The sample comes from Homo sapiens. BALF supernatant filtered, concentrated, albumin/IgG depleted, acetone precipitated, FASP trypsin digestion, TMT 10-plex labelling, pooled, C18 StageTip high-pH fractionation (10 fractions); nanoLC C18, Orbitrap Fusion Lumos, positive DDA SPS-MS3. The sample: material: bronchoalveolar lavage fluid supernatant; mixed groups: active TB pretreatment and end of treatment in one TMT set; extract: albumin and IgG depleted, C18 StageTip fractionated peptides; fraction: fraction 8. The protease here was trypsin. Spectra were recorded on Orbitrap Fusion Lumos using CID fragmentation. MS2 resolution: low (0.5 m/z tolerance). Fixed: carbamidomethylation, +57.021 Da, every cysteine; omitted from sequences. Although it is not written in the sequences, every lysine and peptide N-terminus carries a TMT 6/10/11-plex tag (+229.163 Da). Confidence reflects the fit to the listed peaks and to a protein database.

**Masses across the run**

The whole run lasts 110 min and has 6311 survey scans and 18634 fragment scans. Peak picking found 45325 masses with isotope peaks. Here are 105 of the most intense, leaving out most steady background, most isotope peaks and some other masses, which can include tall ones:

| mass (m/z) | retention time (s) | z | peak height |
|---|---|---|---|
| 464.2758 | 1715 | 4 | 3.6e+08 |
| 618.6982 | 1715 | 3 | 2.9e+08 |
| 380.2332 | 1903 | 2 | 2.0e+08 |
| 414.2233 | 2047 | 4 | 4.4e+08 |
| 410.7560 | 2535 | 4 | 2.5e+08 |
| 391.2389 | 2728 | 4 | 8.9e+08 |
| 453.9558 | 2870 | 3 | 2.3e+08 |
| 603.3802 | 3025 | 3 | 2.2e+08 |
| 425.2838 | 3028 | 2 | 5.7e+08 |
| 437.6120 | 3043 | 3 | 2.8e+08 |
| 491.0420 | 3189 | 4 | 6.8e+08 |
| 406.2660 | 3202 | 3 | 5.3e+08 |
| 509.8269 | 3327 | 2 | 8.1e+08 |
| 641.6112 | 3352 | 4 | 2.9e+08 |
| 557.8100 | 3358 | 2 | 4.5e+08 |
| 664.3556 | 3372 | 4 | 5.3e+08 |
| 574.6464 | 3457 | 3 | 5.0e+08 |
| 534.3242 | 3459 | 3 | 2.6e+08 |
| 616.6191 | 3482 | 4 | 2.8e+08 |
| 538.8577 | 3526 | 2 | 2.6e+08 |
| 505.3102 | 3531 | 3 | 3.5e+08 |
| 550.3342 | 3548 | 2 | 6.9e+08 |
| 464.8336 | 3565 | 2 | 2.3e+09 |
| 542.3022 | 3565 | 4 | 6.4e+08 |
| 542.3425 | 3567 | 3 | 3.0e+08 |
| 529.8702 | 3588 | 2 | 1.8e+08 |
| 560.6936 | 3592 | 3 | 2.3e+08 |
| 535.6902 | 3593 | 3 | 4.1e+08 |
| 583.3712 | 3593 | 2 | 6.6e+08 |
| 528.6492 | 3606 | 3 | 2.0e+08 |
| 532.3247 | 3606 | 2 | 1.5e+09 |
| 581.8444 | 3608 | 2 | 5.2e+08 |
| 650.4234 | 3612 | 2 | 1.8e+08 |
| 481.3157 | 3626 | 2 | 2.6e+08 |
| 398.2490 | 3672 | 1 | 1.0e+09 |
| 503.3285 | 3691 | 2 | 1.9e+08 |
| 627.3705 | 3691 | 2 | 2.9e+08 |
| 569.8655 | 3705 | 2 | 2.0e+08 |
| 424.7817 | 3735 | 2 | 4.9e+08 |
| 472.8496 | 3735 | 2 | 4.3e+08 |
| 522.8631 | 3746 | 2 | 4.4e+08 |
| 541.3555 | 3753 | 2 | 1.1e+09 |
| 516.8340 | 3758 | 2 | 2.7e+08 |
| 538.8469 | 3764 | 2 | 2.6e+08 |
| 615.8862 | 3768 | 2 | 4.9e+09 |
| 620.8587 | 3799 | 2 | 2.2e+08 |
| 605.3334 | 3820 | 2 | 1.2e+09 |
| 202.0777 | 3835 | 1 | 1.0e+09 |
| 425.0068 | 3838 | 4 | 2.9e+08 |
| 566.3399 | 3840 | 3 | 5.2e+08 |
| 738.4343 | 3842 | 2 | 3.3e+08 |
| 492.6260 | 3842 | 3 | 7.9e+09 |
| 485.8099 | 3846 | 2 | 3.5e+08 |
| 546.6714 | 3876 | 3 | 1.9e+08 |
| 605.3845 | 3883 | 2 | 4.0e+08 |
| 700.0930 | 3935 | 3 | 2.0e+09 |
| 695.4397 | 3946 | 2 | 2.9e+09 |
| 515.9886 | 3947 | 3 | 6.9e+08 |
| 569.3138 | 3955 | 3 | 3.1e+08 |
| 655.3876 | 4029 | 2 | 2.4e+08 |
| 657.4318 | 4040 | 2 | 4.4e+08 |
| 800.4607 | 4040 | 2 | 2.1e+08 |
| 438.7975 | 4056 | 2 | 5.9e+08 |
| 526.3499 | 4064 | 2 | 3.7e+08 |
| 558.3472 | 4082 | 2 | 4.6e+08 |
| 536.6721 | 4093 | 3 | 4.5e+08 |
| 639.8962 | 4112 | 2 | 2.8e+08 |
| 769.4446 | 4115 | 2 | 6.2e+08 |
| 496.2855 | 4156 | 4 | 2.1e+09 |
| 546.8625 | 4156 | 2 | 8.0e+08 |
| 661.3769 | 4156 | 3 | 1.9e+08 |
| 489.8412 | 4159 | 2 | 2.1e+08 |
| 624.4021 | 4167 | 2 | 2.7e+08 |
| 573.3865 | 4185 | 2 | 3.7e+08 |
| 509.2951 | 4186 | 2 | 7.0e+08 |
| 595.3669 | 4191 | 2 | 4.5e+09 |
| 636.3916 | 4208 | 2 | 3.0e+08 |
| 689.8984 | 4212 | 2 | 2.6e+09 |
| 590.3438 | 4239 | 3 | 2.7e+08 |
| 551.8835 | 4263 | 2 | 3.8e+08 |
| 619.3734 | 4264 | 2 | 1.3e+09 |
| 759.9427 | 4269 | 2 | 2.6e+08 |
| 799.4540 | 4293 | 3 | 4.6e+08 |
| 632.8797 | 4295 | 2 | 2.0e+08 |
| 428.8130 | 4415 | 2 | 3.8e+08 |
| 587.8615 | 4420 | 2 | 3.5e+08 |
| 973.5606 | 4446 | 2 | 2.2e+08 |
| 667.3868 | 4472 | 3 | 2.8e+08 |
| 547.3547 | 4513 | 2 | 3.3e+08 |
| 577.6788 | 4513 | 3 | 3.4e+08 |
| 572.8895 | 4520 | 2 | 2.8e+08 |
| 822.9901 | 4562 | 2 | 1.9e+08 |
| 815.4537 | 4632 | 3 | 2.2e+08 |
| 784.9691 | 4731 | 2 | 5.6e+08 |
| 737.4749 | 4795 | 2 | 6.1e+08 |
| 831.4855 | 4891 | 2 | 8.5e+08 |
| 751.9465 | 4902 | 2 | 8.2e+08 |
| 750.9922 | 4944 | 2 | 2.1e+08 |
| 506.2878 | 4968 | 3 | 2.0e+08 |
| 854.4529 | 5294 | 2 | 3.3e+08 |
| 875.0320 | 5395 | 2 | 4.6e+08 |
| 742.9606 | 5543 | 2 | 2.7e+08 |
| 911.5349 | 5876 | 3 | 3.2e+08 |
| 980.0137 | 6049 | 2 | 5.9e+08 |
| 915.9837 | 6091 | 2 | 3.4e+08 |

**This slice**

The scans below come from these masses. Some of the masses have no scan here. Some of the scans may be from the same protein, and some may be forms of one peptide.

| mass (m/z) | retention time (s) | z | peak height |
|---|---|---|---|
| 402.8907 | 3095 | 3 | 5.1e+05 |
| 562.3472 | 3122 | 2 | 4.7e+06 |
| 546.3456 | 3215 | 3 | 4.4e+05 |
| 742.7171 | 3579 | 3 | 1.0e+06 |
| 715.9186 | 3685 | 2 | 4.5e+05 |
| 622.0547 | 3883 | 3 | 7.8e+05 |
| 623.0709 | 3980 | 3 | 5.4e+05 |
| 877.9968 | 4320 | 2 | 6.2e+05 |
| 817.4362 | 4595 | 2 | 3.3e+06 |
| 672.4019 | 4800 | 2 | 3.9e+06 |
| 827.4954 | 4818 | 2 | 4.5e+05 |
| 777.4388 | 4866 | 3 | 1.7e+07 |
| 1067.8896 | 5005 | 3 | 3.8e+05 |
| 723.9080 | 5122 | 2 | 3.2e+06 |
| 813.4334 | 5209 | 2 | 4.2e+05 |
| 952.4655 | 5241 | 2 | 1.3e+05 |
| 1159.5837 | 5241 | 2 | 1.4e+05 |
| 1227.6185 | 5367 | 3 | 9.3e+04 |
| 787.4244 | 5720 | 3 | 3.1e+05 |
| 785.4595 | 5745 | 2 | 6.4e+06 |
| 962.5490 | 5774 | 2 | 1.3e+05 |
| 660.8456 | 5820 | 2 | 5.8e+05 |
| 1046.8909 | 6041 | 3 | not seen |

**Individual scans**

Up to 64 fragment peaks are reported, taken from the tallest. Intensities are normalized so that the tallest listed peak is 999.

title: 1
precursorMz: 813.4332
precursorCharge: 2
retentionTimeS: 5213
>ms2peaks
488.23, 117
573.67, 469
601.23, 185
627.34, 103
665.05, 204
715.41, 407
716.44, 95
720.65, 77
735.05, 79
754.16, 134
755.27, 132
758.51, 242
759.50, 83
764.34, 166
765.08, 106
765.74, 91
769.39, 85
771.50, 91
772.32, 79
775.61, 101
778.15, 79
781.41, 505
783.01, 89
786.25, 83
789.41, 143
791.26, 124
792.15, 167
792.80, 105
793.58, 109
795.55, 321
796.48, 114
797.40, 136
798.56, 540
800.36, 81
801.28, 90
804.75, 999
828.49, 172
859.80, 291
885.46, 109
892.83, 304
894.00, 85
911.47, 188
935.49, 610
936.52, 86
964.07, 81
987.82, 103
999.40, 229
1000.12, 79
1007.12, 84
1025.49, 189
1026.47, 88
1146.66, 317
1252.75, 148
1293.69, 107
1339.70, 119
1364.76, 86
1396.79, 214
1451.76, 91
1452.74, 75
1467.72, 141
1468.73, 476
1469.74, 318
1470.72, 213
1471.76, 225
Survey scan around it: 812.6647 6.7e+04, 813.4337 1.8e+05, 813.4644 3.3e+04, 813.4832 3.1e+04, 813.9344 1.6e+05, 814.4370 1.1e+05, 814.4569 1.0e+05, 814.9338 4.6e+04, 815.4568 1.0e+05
First choice: GSGGLNLGNFFASR, probability 99%
Protein: Peptidyl-glycine alpha-amidating monooxygenase (PAM, P19021)
Fragment annotation: 804.75: precursor-H2O++, 798.56: y7, 781.41: y7-NH3, 715.41: b6, 1146.66: b10, 1025.49: y9, 911.47: y8, 601.23: b5, 828.49: b7, 1252.75: y12, 1339.70: y13, 488.23: b4, 885.46: b8, 1293.69: b11, 627.34: y5, 716.44: b6 13C, 1451.76: b13, 1026.47: y9 13C, 1364.76: b12, 1452.74: b13 13C

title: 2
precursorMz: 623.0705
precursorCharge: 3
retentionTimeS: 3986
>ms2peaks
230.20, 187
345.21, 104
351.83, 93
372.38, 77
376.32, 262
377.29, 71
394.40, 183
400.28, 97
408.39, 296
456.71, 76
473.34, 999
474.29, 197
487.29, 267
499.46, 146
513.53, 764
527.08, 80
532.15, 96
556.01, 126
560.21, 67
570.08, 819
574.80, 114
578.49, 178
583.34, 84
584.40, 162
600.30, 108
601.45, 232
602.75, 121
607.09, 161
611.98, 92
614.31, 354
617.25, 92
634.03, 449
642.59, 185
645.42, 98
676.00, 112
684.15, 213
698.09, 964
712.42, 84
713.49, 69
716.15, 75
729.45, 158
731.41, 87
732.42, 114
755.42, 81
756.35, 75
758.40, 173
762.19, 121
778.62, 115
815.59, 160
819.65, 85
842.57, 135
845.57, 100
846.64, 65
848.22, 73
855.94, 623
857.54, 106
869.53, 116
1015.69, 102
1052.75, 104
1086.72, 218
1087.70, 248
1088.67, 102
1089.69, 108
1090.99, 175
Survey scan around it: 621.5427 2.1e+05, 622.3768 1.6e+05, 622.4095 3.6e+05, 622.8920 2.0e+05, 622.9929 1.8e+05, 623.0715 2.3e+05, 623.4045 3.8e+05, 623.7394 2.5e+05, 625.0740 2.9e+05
First choice: DKIPLLQQPK, probability 99%
Protein: Peptidyl-glycine alpha-amidating monooxygenase (PAM, P19021)
Fragment annotation: 473.34: y2, 698.09: b8++, 570.08: b6++, 513.53: b5++, 634.03: b7++, 408.39: b3++, 376.32: y1, 601.45: y3, 474.29: y2 13C, 584.40: y3-NH3, 815.59: b3, 729.45: y4, 842.57: y5, 762.19: y9++, 345.21: b1, 1052.75: y7, 351.83: b2++, 617.25: precursor-H2O+++, 712.42: y4-NH3, 583.34: y8++ or y3-H2O, 527.08: y7++, 456.71: b4++, 377.29: y1 13C

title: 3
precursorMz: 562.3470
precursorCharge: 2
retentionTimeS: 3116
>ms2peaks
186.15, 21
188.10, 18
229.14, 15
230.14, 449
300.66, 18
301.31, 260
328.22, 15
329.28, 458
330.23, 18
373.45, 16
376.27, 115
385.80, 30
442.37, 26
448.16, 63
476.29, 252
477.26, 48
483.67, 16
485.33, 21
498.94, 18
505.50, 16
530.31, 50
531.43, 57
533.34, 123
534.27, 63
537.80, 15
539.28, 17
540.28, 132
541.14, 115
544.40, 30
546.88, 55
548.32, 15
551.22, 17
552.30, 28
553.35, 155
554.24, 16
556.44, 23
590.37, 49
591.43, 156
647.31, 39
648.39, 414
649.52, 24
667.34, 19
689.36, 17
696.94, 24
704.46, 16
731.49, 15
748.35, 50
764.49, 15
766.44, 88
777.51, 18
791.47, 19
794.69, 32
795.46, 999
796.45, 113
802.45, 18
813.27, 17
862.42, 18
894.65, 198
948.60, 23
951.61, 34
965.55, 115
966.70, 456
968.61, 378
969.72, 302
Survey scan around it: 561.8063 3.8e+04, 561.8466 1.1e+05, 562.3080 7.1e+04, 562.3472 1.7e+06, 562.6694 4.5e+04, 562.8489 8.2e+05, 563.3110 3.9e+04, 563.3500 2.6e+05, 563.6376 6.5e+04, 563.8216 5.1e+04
First choice: VFGGGTK, probability 99%
Fragment annotation: 795.46: y6, 329.28: b1, 648.39: y5, 301.31: a1, 476.29: b2, 591.43: y4, 553.35: precursor-H2O++, 533.34: b3, 376.27: y1, 796.45: y6 13C, 448.16: a2, 748.35: b6, 590.37: b4, 647.31: b5, 649.52: y5 13C

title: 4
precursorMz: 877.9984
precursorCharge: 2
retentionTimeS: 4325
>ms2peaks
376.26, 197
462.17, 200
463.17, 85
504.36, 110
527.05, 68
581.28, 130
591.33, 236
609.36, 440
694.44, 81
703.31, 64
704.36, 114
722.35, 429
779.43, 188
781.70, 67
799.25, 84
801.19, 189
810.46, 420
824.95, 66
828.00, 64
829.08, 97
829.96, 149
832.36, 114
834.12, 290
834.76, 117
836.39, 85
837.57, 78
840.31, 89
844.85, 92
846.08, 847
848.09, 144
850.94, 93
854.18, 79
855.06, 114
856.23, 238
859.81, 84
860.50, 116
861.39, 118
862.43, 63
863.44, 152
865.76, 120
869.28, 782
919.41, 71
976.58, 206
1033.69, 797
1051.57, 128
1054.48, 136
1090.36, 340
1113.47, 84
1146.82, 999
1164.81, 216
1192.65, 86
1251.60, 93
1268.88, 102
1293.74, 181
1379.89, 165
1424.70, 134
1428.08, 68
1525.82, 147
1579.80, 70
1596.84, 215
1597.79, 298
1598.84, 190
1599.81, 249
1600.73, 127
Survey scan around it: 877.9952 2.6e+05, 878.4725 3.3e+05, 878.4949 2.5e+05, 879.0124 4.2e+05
First choice: TMFIGGSQLSQK, probability 99%
Protein: Phosphatidylinositol-glycan-specific phospholipase D (GPLD1, P80108)
Fragment annotation: 1146.82: y9, 1033.69: y8, 869.28: precursor-H2O++, 609.36: b3, 722.35: b4, 591.33: y3 or b3-H2O, 1164.81: b9, 976.58: y7, 462.17: b2, 376.26: y1, 779.43: b5, 1293.74: y10, 1379.89: b11, 1424.70: y11, 581.28: a3, 1051.57: b8, 704.36: y4 or b4-H2O, 832.36: y5, 504.36: y2, 1251.60: b10, 836.39: b6, 463.17: b2 13C, 694.44: a4, 919.41: y6

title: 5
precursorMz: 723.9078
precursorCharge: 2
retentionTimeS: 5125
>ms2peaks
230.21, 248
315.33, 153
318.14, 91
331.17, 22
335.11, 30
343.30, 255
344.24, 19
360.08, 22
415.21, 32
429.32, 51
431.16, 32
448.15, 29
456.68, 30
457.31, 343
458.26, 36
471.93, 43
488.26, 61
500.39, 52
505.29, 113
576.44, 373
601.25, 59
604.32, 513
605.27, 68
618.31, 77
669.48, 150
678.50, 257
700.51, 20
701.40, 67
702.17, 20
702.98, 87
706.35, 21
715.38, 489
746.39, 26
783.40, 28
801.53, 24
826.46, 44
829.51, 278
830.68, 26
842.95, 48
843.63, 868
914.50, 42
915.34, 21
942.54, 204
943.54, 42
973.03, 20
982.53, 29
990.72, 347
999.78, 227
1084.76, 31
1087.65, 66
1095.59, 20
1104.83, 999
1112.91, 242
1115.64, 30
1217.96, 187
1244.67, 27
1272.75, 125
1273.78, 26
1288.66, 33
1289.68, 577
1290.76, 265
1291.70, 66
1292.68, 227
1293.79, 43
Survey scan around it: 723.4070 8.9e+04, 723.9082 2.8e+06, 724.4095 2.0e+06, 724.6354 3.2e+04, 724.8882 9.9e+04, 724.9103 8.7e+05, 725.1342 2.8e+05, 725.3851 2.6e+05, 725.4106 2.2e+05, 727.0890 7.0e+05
First choice: INFPQLGLCR, probability 99%
Protein: WAP four-disulfide core domain protein 2 (WFDC2, Q14508)
Fragment annotation: 1104.83: y9, 843.63: y7, 604.32: b3, 715.38: precursor-H2O++, 576.44: a3, 990.72: y8, 457.31: b2, 829.51: b5, 343.30: b1, 1112.91: b8, 999.78: b7, 942.54: b6, 315.33: a1, 1272.75: b9, 505.29: y4, 318.14: y2-NH3, 618.31: y5, 605.27: b3 13C, 701.40: b4, 1087.65: y9-NH3, 488.26: y4-NH3, 429.32: a2, 826.46: y7-NH3, 943.54: b6 13C, 458.26: b2 13C, 431.16: y3-NH3, 1084.76: a8, 335.11: y2, 448.15: y3, 982.53: b7-NH3, 1244.67: a9, 1273.78: b9 13C, 830.68: b5 13C, 746.39: y6, 801.53: a5, 1095.59: b8-NH3

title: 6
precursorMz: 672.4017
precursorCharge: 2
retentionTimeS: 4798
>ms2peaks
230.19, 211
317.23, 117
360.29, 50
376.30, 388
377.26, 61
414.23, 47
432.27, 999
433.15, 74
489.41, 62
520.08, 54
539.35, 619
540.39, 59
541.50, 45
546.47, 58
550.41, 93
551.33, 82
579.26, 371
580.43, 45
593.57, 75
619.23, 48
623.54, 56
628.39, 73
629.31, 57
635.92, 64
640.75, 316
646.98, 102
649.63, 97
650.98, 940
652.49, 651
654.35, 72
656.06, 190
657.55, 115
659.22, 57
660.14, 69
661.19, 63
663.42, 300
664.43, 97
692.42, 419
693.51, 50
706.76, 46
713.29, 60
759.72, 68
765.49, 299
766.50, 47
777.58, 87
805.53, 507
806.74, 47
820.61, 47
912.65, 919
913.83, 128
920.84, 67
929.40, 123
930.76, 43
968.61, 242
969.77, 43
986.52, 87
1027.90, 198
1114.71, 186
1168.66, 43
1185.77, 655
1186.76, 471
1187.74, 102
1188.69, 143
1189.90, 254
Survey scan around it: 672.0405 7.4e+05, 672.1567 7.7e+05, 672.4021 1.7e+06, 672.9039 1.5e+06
First choice: SDFLLYK, probability 99%
Protein: Cathepsin B (CTSB, P07858)
Fragment annotation: 432.27: b2, 912.65: y5, 652.49: y3, 539.35: y2, 805.53: b5, 692.42: b4, 376.30: y1, 579.26: b3, 663.42: precursor-H2O++, 765.49: y4, 968.61: b6, 913.83: y5 13C, 317.23: b1, 433.15: b2 13C, 377.26: y1 13C, 540.39: y2 13C, 693.51: b4 13C, 766.50: y4 13C, 414.23: b2-H2O, 580.43: b3 13C, 969.77: b6 13C

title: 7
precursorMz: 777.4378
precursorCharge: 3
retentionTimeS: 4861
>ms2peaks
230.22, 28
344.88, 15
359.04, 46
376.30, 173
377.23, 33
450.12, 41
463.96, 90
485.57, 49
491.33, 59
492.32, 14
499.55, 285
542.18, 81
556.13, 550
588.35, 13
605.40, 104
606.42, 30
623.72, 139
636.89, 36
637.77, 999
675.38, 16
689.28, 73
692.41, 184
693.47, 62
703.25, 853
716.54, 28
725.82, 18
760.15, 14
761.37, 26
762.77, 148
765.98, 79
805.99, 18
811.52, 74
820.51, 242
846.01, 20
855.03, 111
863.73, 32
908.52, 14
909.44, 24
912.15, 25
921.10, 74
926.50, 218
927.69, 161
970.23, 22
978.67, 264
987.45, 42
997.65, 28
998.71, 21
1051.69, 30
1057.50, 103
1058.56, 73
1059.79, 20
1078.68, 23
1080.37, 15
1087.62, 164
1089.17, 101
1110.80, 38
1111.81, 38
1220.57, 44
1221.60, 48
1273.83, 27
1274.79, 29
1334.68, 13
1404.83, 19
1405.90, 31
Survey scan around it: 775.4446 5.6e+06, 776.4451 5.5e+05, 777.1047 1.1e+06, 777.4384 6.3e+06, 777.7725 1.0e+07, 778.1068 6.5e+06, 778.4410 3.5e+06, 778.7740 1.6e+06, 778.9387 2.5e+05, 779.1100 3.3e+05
First choice: EKPLALYMFSSNDK, probability 99%
Protein: Aldehyde dehydrogenase, dimeric NADP-preferring (ALDH3A1, P30838)
Fragment annotation: 637.77: b7++, 703.25: b8++ or y10++, 556.13: b6++, 499.55: b5++, 926.50: y6, 692.41: y4, 376.30: y1, 927.69: y6 13C, 605.40: y3, 1057.50: y7, 463.96: b4++ or y6++, 1058.56: y7 13C, 693.47: y4 13C, 491.33: y2, 1220.57: y8, 1110.80: b6, 377.23: y1 13C, 863.73: b11++, 606.42: y3 13C, 716.54: b2, 997.65: b5, 1273.83: b7, 761.37: y5-H2O, 909.44: y6-NH3, 998.71: b5 13C, 492.32: y2 13C

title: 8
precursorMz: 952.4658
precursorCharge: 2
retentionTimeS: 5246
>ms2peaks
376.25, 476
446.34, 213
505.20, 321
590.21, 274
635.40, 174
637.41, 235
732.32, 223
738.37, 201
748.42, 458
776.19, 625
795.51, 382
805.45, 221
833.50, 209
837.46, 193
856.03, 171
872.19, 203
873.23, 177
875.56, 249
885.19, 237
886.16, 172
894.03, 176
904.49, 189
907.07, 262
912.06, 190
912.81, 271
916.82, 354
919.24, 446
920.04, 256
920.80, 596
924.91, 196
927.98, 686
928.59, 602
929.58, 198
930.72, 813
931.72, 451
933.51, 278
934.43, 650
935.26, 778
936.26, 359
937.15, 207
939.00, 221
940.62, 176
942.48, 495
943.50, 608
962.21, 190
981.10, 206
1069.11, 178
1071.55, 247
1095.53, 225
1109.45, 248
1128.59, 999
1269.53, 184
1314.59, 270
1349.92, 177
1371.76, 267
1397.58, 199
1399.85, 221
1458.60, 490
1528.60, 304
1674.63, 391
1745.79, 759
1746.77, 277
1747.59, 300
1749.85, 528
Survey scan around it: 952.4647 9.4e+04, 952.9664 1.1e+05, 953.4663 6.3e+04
First choice: SESGWWFCQMK, probability 99%
Protein: Putative neutrophil cytosol factor 1B (NCF1B, A6NI72) (or a close relative)
Fragment annotation: 1128.59: y6, 776.19: b5, 943.50: precursor-H2O++, 942.48: y5, 1458.60: y9, 376.25: y1, 795.51: y4, 505.20: a3, 1528.60: b10, 590.21: b4, 1314.59: y7, 1371.76: y8, 1109.45: b7, 446.34: b2, 1397.58: b9, 962.21: b6, 1269.53: b8, 635.40: y3

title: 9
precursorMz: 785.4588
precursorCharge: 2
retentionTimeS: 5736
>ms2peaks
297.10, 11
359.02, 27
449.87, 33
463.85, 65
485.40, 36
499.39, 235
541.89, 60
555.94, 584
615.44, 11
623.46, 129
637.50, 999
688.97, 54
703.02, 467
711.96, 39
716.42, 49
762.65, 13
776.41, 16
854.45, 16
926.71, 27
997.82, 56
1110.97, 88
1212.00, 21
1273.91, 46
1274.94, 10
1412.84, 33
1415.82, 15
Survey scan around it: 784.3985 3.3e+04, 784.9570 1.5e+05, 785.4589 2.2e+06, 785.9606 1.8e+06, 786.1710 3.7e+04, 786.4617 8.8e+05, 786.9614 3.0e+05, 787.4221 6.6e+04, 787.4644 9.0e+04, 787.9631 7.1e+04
Relative to scan 7, the neutral mass is about 760.39 Da lighter. The peaks in common include scan 7's b2, b5, b5++, b6, b6++, b7 and b7++. Moved by the same mass: that scan's y7 to 297.10 (y2 here).
First choice: EKPLALYMF, probability 99%
Protein: Aldehyde dehydrogenase, dimeric NADP-preferring (ALDH3A1, P30838)
Fragment annotation: 637.50: b7++, 555.94: b6++, 703.02: b8++, 499.39: b5++, 1110.97: b6, 463.85: b4++, 997.82: b5, 716.42: b2, 1273.91: b7, 926.71: b4, 1212.00: y8, 297.10: y2, 1274.94: b7 13C

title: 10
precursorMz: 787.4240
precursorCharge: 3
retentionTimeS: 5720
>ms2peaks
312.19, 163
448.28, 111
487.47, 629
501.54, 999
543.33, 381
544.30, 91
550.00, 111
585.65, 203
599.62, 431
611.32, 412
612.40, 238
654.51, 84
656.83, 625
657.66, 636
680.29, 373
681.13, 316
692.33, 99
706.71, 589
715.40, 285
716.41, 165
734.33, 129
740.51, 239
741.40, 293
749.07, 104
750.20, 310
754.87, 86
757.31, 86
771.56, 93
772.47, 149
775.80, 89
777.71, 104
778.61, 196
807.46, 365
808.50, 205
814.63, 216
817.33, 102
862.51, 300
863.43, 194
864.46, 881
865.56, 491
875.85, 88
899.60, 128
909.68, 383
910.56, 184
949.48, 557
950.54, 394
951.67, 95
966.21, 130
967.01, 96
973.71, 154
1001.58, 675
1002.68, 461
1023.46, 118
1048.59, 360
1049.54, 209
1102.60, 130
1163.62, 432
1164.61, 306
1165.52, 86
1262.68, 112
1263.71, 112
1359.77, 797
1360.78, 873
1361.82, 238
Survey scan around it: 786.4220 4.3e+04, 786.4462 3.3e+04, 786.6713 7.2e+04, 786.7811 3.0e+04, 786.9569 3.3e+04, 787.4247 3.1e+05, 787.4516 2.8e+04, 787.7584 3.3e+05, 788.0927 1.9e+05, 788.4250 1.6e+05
First choice: AFYPVGHPVDVSFGDLLAAR, probability 99%
Protein: Peptidyl-glycine alpha-amidating monooxygenase (PAM, P19021)
Fragment annotation: 501.54: b7++, 864.46: b6, 1359.77: y13, 1001.58: b7, 656.83: b10++, 706.71: b11++, 949.48: y9, 865.56: b6 13C, 1002.68: b7 13C, 1163.62: y11, 599.62: b9++, 611.32: b3, 950.54: y9 13C, 909.68: b15++, 543.33: y5, 680.29: y13++, 807.46: b5, 1048.59: y10, 750.20: b12++, 1164.61: y11 13C, 862.51: y8, 715.40: y7, 814.63: b13-H2O++, 1049.54: y10 13C, 808.50: b5 13C, 863.43: y8 13C, 716.41: y7 13C, 966.21: b16++, 1262.68: y12, 1263.71: y12 13C, 550.00: b8++, 448.28: b2, 777.71: y15++, 749.07: y14++, 544.30: y5 13C, 875.85: y17++

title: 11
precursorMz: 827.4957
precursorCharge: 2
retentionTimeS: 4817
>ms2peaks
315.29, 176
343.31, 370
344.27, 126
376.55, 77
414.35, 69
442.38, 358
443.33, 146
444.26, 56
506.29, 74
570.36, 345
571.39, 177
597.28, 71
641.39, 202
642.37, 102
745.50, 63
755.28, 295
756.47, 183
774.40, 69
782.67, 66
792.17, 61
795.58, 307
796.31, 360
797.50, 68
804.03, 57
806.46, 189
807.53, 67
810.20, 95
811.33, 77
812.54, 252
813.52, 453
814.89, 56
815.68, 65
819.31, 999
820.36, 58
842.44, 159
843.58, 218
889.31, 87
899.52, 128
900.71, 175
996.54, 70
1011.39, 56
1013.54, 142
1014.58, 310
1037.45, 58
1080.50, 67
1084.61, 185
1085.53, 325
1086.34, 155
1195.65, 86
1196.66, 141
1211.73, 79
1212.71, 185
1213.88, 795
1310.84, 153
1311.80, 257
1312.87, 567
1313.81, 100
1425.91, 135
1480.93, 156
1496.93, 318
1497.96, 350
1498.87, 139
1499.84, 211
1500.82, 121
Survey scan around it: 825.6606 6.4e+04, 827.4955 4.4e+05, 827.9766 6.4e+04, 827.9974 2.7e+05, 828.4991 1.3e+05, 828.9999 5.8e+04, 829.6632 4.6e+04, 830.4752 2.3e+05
First choice: LVQANSPASLVGLR, probability 99%
Protein: Syntenin-1 (SDCBP, O00560)
Fragment annotation: 343.31: b1, 442.38: b2, 570.36: b3, 1311.80: y13, 812.54: y8, 641.39: b4, 1212.71: y12, 1084.61: y11, 315.29: a1, 842.44: b6, 443.33: b2 13C, 1013.54: y10, 899.52: y9, 642.37: b4 13C, 1195.65: y12-NH3, 996.54: y10-NH3, 414.35: a2, 1080.50: b9-NH3

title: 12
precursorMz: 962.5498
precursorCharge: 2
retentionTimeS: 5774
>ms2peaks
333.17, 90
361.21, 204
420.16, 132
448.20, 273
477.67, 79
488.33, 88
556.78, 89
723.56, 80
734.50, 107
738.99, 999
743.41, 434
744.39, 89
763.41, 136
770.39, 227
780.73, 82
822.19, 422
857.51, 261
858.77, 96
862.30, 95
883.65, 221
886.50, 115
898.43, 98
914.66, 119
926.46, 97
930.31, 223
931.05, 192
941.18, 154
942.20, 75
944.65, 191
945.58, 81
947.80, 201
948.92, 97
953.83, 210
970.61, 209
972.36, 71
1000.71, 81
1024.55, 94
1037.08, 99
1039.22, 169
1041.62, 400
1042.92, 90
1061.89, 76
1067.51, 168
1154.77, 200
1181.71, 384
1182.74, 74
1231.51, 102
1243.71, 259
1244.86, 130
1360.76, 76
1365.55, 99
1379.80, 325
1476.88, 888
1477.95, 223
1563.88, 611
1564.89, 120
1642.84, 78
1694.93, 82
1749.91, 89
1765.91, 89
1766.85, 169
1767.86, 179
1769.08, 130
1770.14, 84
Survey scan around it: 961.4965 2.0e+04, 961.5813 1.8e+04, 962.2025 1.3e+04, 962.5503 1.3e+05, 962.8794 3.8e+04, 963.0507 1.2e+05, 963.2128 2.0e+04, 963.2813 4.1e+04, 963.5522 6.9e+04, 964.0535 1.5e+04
First choice: MSPPQLALNPSALLSR, probability 99%
Protein: Fetuin-B (FETUB, Q9UGM5)
Fragment annotation: 738.99: y14++, 1476.88: y14, 1563.88: y15, 743.41: y7, 1041.62: y10, 1181.71: b9, 1379.80: y13, 448.20: b2, 857.51: y8, 770.39: b5, 1477.95: y14 13C, 883.65: b6, 953.83: precursor-H2O++, 970.61: y9, 361.21: b1, 1154.77: y11, 1067.51: b8, 420.16: a2, 1564.89: y15 13C, 926.46: a7, 1024.55: y10-NH3, 333.17: a1, 744.39: y7 13C, 1749.91: b15, 488.33: y4, 1182.74: b9 13C

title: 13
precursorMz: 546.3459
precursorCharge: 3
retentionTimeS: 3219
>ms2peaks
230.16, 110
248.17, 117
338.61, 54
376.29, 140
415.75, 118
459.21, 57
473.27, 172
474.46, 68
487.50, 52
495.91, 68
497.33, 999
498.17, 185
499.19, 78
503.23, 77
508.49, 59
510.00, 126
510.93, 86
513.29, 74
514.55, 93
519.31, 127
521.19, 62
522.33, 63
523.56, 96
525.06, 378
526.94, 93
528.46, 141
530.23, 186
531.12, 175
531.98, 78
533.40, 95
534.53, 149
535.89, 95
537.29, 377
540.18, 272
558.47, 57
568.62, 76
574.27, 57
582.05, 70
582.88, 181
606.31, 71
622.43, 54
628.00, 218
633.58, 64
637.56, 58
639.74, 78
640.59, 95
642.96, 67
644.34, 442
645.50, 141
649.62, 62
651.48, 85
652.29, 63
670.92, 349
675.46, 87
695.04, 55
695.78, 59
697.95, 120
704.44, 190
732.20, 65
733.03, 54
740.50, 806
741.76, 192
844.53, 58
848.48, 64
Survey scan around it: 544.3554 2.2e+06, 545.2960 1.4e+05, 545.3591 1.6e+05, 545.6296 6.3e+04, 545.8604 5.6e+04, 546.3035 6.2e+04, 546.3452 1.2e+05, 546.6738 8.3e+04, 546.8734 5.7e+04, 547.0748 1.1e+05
First choice: no peptide assigned

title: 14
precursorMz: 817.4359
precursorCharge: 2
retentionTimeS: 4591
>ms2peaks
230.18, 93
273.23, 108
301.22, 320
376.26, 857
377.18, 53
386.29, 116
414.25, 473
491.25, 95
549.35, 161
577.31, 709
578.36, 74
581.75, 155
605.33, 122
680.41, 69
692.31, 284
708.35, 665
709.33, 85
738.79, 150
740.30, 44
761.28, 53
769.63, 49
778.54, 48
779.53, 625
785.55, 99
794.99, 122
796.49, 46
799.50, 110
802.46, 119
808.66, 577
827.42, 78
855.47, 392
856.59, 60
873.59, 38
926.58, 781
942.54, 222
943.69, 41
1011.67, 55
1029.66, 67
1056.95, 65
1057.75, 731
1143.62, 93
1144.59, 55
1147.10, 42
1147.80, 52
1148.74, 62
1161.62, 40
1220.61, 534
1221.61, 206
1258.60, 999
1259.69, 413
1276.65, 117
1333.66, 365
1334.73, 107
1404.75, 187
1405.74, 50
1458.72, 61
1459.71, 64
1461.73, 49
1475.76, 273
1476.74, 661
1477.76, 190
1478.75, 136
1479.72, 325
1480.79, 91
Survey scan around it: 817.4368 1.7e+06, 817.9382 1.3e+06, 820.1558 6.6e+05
Relative to scan 7, this peptide measures about 696.43 Da lighter. Shared peaks include that scan's y1, y2, y3, y4, y6, y7 and y8. Moved by the same mass: scan 7's b5 to 301.22 (b1 here), b6 to 414.25 (b2 here), b7 to 577.31 (b3 here).
First choice: ALYMFSSNDK, probability 99%
Protein: Aldehyde dehydrogenase, dimeric NADP-preferring (ALDH3A1, P30838)
Fragment annotation: 1258.60: b9, 376.26: y1, 926.58: y6, 1057.75: y7, 577.31: b3, 708.35: b4, 779.53: y5, 808.66: precursor-H2O++, 1220.61: y8, 414.25: b2, 1259.69: b9 13C, 855.47: b5, 1333.66: y9, 301.22: b1, 692.31: y4, 942.54: b6, 1221.61: y8 13C, 549.35: a3, 605.33: y3, 386.29: a2, 273.23: a1, 1334.73: y9 13C, 491.25: y2, 1143.62: b8, 709.33: b4 13C, 827.42: a5, 578.36: b3 13C, 680.41: a4, 1029.66: b7, 856.59: b5 13C, 1144.59: b8 13C, 1011.67: b7-H2O, 761.28: y5-H2O, 377.18: y1 13C, 943.69: b6 13C

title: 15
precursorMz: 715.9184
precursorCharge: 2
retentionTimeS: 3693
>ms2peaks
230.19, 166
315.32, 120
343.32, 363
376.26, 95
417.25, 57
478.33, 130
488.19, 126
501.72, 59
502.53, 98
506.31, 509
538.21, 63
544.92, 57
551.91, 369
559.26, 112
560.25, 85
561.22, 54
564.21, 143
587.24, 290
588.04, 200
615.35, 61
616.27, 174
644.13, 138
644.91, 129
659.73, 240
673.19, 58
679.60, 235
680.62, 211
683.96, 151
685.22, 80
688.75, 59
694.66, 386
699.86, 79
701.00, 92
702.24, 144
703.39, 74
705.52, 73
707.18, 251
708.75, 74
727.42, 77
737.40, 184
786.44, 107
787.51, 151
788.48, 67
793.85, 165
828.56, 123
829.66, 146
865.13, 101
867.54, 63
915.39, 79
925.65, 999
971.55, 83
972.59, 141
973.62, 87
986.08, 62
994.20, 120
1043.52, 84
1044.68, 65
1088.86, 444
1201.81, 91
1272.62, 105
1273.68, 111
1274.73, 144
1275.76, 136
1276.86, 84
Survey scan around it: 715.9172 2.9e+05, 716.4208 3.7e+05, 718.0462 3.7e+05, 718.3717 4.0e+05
First choice: LYPTYSTK, probability 98%
Protein: Phosphatidylinositol-glycan-specific phospholipase D (GPLD1, P80108)
Fragment annotation: 925.65: y6, 506.31: b2, 1088.86: y7, 343.32: b1, 707.18: precursor-H2O++, 564.21: y3, 478.33: a2, 488.19: b2-H2O, 828.56: y5, 315.32: a1, 376.26: y1, 727.42: y4, 867.54: b5, 544.92: y7++

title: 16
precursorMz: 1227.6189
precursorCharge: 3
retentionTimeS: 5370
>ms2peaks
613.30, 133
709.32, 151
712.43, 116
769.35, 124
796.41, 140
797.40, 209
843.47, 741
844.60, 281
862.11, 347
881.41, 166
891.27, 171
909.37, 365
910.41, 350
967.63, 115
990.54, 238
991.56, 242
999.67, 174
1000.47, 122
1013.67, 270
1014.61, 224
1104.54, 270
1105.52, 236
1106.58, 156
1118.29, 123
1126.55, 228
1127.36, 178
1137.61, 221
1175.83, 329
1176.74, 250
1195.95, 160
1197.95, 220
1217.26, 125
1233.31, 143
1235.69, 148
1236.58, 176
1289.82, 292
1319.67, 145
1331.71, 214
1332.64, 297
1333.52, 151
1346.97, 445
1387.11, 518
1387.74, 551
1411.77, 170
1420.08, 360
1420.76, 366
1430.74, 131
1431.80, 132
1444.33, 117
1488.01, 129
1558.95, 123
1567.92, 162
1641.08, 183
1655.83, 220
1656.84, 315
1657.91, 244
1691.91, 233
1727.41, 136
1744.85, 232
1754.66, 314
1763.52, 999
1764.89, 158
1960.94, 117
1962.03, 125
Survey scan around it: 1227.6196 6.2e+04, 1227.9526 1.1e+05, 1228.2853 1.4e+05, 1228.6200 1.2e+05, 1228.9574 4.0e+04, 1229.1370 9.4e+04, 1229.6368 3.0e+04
Relative to scan 5, this peptide measures about 2234.03 Da heavier. Recurring here: that scan's y7, y8 and y9.
First choice: ATFCSLPNDKEGSCPQVNINFPQLGLCR, probability 90%
Protein: WAP four-disulfide core domain protein 2 (WFDC2, Q14508)
Fragment annotation: 843.47: y7, 1387.11: y22++, 909.37: b6, 1420.08: b21++, 1175.83: b17++, 844.60: y7 13C, 1013.67: b14++, 1104.54: y9, 991.56: y24+++, 990.54: y8, 1105.52: y9 13C, 1744.85: b27-H2O++, 1655.83: y14, 1331.71: y11, 709.32: b4, 1235.69: b9, 796.41: b5, 1431.80: y12 13C, 1430.74: y12, 1558.95: y13

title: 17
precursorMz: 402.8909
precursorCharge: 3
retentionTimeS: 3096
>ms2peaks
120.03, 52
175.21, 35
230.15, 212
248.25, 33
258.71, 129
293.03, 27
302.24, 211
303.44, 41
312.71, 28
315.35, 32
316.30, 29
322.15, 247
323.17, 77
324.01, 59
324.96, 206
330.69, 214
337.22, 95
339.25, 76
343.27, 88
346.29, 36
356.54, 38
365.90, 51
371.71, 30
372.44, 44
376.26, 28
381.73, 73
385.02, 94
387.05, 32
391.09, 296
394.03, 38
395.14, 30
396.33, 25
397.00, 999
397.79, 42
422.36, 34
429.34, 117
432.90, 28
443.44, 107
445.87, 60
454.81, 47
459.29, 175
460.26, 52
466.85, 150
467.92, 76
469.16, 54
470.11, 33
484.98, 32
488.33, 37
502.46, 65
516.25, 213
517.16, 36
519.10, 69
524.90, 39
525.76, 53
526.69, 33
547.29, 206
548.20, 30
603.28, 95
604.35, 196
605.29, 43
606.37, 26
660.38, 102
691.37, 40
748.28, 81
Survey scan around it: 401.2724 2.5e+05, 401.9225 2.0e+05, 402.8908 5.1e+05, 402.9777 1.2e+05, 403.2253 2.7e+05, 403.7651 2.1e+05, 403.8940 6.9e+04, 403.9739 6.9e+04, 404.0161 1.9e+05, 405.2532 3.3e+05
First choice: LGFGSGHFR, probability 99%
Protein: Fibronectin (FN1, P02751)
Fragment annotation: 397.00: precursor-H2O+++, 322.15: y2, 330.69: y6++, 516.25: y4, 230.15: y3++, 302.24: y5++, 547.29: b3, 604.35: b4, 459.29: y3, 258.71: y4++, 443.44: b7++, 660.38: y6, 603.28: y5, 337.22: b5-H2O++, 343.27: b1, 748.28: b6, 460.26: y3 13C, 120.03: immonium F, 605.29: b4 13C, 691.37: b5, 517.16: y4 13C, 548.20: b3 13C

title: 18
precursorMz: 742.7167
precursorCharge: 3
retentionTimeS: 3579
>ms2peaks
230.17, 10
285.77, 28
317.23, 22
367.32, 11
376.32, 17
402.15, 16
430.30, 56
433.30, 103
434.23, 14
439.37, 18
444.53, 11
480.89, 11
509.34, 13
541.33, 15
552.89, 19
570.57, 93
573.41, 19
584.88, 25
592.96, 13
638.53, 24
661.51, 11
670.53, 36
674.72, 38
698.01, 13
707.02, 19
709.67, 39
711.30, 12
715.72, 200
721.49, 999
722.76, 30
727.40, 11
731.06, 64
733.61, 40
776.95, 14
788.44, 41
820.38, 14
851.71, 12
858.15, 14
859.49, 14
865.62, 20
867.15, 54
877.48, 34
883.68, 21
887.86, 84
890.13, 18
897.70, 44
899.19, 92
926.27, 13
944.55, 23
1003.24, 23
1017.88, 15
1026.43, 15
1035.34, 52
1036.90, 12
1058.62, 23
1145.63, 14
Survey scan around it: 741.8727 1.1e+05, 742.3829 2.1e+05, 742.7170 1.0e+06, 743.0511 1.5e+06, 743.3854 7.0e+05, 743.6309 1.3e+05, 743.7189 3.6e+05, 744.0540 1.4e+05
First choice: SLPFGGVGNSGM[Oxidation]GSYHGK, probability 99%
Protein: Aldehyde dehydrogenase, dimeric NADP-preferring (ALDH3A1, P30838)
Fragment annotation: 433.30: y2, 570.57: y3, 899.19: y16++, 430.30: b2, 897.70: b16++, 788.44: b6, 670.53: y11++, 877.48: y6, 285.77: y3++, 584.88: y9++, 944.55: b8, 1058.62: b9, 317.23: b1, 434.23: y2 13C, 1145.63: b10

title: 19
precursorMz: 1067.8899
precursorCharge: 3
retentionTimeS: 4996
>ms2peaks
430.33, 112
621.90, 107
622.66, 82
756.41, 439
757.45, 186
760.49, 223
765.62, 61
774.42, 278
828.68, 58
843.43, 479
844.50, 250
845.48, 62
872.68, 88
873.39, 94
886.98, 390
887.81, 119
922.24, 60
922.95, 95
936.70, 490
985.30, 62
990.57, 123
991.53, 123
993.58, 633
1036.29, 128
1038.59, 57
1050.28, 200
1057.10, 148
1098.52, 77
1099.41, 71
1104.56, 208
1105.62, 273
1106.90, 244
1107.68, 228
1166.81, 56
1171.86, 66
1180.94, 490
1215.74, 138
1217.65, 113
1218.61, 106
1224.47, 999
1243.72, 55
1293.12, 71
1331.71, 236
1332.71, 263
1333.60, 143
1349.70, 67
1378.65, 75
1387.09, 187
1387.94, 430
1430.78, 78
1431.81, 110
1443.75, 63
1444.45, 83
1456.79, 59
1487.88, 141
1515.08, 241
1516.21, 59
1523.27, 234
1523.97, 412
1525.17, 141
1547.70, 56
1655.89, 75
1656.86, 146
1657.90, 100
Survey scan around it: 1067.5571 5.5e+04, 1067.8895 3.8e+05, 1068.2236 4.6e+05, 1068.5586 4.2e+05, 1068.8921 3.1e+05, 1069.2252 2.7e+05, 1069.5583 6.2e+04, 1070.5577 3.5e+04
Compared with scan 16, this peptide measures about 479.19 Da lighter. Shared peaks include that scan's y7, y8, y9, y11, y12, y14 and y22++. Shifted by that mass: that scan's b6 to 430.33 (b2 here), b9 to 756.41 (b5 here).
First choice: SLPNDKEGSCPQVNINFPQLGLCR, probability 99%
Protein: WAP four-disulfide core domain protein 2 (WFDC2, Q14508)
Fragment annotation: 843.43: y7, 756.41: b5, 844.50: y7 13C, 1106.90: b16++, 1331.71: y11, 1104.56: y9, 1387.09: y22++, 757.45: b5 13C, 990.57: y8, 1217.65: y10, 430.33: b2, 621.90: b7++, 1218.61: y10 13C, 1430.78: y12, 1655.89: y14, 1349.70: b20++, 828.68: y14++

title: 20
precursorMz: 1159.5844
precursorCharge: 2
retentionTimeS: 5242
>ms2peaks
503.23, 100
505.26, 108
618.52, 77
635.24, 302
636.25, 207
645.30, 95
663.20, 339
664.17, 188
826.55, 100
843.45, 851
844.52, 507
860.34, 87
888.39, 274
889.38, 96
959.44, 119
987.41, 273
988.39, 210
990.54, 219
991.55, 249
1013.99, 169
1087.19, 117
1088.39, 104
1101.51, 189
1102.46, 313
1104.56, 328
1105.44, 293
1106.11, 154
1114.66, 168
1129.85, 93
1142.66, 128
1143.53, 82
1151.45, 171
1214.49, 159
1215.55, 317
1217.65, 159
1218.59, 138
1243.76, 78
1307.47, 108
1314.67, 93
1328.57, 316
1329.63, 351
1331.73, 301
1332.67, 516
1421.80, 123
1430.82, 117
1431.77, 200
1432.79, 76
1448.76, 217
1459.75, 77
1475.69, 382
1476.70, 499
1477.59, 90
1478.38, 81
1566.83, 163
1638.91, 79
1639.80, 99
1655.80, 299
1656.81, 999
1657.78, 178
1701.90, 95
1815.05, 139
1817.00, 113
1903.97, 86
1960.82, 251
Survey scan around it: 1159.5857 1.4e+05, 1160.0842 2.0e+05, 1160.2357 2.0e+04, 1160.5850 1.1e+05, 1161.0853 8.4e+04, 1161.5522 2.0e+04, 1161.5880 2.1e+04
Compared with scan 5, the neutral mass is about 871.35 Da heavier. Shared peaks include scan 5's y4, y5, y7, y8 and y9. Moved by the same mass: scan 5's b1 to 1214.49 (b9 here), b2 to 1328.57 (b10 here), b3 to 1475.69 (b11 here).
First choice: EGSCPQVNINFPQLGLCR, probability 99%
Protein: WAP four-disulfide core domain protein 2 (WFDC2, Q14508)
Fragment annotation: 843.45: y7, 844.52: y7 13C, 1475.69: b11, 663.20: b4, 1104.56: y9, 1328.57: b10, 635.24: a4, 1331.73: y11, 1655.80: y14, 888.39: b6, 987.41: b7, 990.54: y8, 988.39: b7 13C, 1101.51: b8, 664.17: b4 13C, 1214.49: b9, 1217.65: y10, 1218.59: y10 13C, 959.44: a7, 1430.82: y12, 505.26: y4, 503.23: b3, 1639.80: y14-NH3 13C, 889.38: b6 13C, 645.30: b4-H2O, 1314.67: y11-NH3, 860.34: a6, 1638.91: y14-NH3, 618.52: y5

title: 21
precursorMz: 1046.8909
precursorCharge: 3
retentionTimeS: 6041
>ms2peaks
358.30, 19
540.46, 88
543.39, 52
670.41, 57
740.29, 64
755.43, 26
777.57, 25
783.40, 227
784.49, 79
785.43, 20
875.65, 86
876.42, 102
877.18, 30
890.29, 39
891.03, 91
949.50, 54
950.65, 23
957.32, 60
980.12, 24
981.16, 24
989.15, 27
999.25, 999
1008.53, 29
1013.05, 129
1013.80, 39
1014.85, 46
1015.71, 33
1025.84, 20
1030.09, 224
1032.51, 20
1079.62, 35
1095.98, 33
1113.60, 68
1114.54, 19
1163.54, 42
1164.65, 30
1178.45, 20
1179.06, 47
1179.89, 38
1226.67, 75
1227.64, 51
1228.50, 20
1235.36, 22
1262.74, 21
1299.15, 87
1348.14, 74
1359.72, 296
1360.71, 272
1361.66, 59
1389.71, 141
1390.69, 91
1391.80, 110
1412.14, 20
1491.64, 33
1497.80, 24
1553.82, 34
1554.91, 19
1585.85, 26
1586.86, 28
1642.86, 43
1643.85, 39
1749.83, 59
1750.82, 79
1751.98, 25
Relative to scan 10, the neutral mass is about 778.40 Da heavier. Shared peaks include scan 10's y5, y9, y11, y12, y13, y15++ and y17++. Shifted by that mass: that scan's b2 to 1226.67 (b9 here), b3 to 1389.71 (b10 here), b5 to 1585.85 (b12 here), b6 to 1642.86 (b13 here).
First choice: QSPQLPQAFYPVGHPVDVSFGDLLAAR, probability 99%
Protein: Peptidyl-glycine alpha-amidating monooxygenase (PAM, P19021)
Fragment annotation: 1359.72: y13, 1360.71: y13 13C, 783.40: b5, 1389.71: b10, 1390.69: b10 13C, 540.46: b8++, 1299.15: y24++ or b22++, 875.65: y17++, 784.49: b5 13C, 1226.67: b9, 1749.83: y17, 670.41: b4, 949.50: y9, 543.39: y5, 1227.64: b9 13C, 1179.06: y22++, 1642.86: b13, 1163.54: y11, 1643.85: b13 13C, 1079.62: b8, 1553.82: y15, 1164.65: y11 13C, 1008.53: b7, 1586.86: b12 13C, 755.43: a5, 1585.85: b12, 777.57: y15++, 950.65: y9 13C, 1235.36: y23++, 1262.74: y12, 1554.91: y15 13C, 358.30: b1

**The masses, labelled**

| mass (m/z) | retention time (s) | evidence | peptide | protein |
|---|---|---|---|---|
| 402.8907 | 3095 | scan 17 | LGFGSGHFR | FN1 |
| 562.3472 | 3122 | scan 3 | VFGGGTK | - |
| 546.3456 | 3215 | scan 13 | unknown | - |
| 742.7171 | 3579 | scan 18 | SLPFGGVGNSGM[Oxidation]GSYHGK | ALDH3A1 |
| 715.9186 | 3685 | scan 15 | LYPTYSTK | GPLD1 |
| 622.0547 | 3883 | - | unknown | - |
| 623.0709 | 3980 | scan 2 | DKIPLLQQPK | PAM |
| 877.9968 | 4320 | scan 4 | TMFIGGSQLSQK | GPLD1 |
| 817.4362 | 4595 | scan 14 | ALYMFSSNDK | ALDH3A1 |
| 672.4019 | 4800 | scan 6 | SDFLLYK | CTSB |
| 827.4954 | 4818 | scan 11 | LVQANSPASLVGLR | SDCBP |
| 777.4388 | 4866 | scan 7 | EKPLALYMFSSNDK | ALDH3A1 |
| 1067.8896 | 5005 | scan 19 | SLPNDKEGSCPQVNINFPQLGLCR | WFDC2 |
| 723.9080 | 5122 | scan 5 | INFPQLGLCR | WFDC2 |
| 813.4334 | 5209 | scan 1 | GSGGLNLGNFFASR | PAM |
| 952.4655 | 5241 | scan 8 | SESGWWFCQMK | NCF1B (or a close relative) |
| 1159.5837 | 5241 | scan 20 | EGSCPQVNINFPQLGLCR | WFDC2 |
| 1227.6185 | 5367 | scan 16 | ATFCSLPNDKEGSCPQVNINFPQLGLCR | WFDC2 |
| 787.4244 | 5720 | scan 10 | AFYPVGHPVDVSFGDLLAAR | PAM |
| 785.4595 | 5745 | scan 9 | EKPLALYMF | ALDH3A1 |
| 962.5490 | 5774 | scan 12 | MSPPQLALNPSALLSR | FETUB |
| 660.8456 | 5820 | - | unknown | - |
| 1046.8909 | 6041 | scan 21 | QSPQLPQAFYPVGHPVDVSFGDLLAAR | PAM |

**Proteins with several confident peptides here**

- Scans 1, 2, 10 and 21: 4 peptides of Peptidyl-glycine alpha-amidating monooxygenase (PAM, P19021). These scans cover residues 261-287, 369-378 and 917-930 of its 973 residues.
- Scans 4 and 15: 2 peptides of Phosphatidylinositol-glycan-specific phospholipase D (GPLD1, P80108). These scans cover residues 228-235 and 352-363 of its 840 residues.
- Scans 5, 16, 19 and 20: 4 peptides of WAP four-disulfide core domain protein 2 (WFDC2, Q14508). These scans cover residues 67-94 of its 124 residues.
- Scans 7, 9, 14 and 18: 4 peptides of Aldehyde dehydrogenase, dimeric NADP-preferring (ALDH3A1, P30838). These scans cover residues 359-372 and 399-416 of its 453 residues.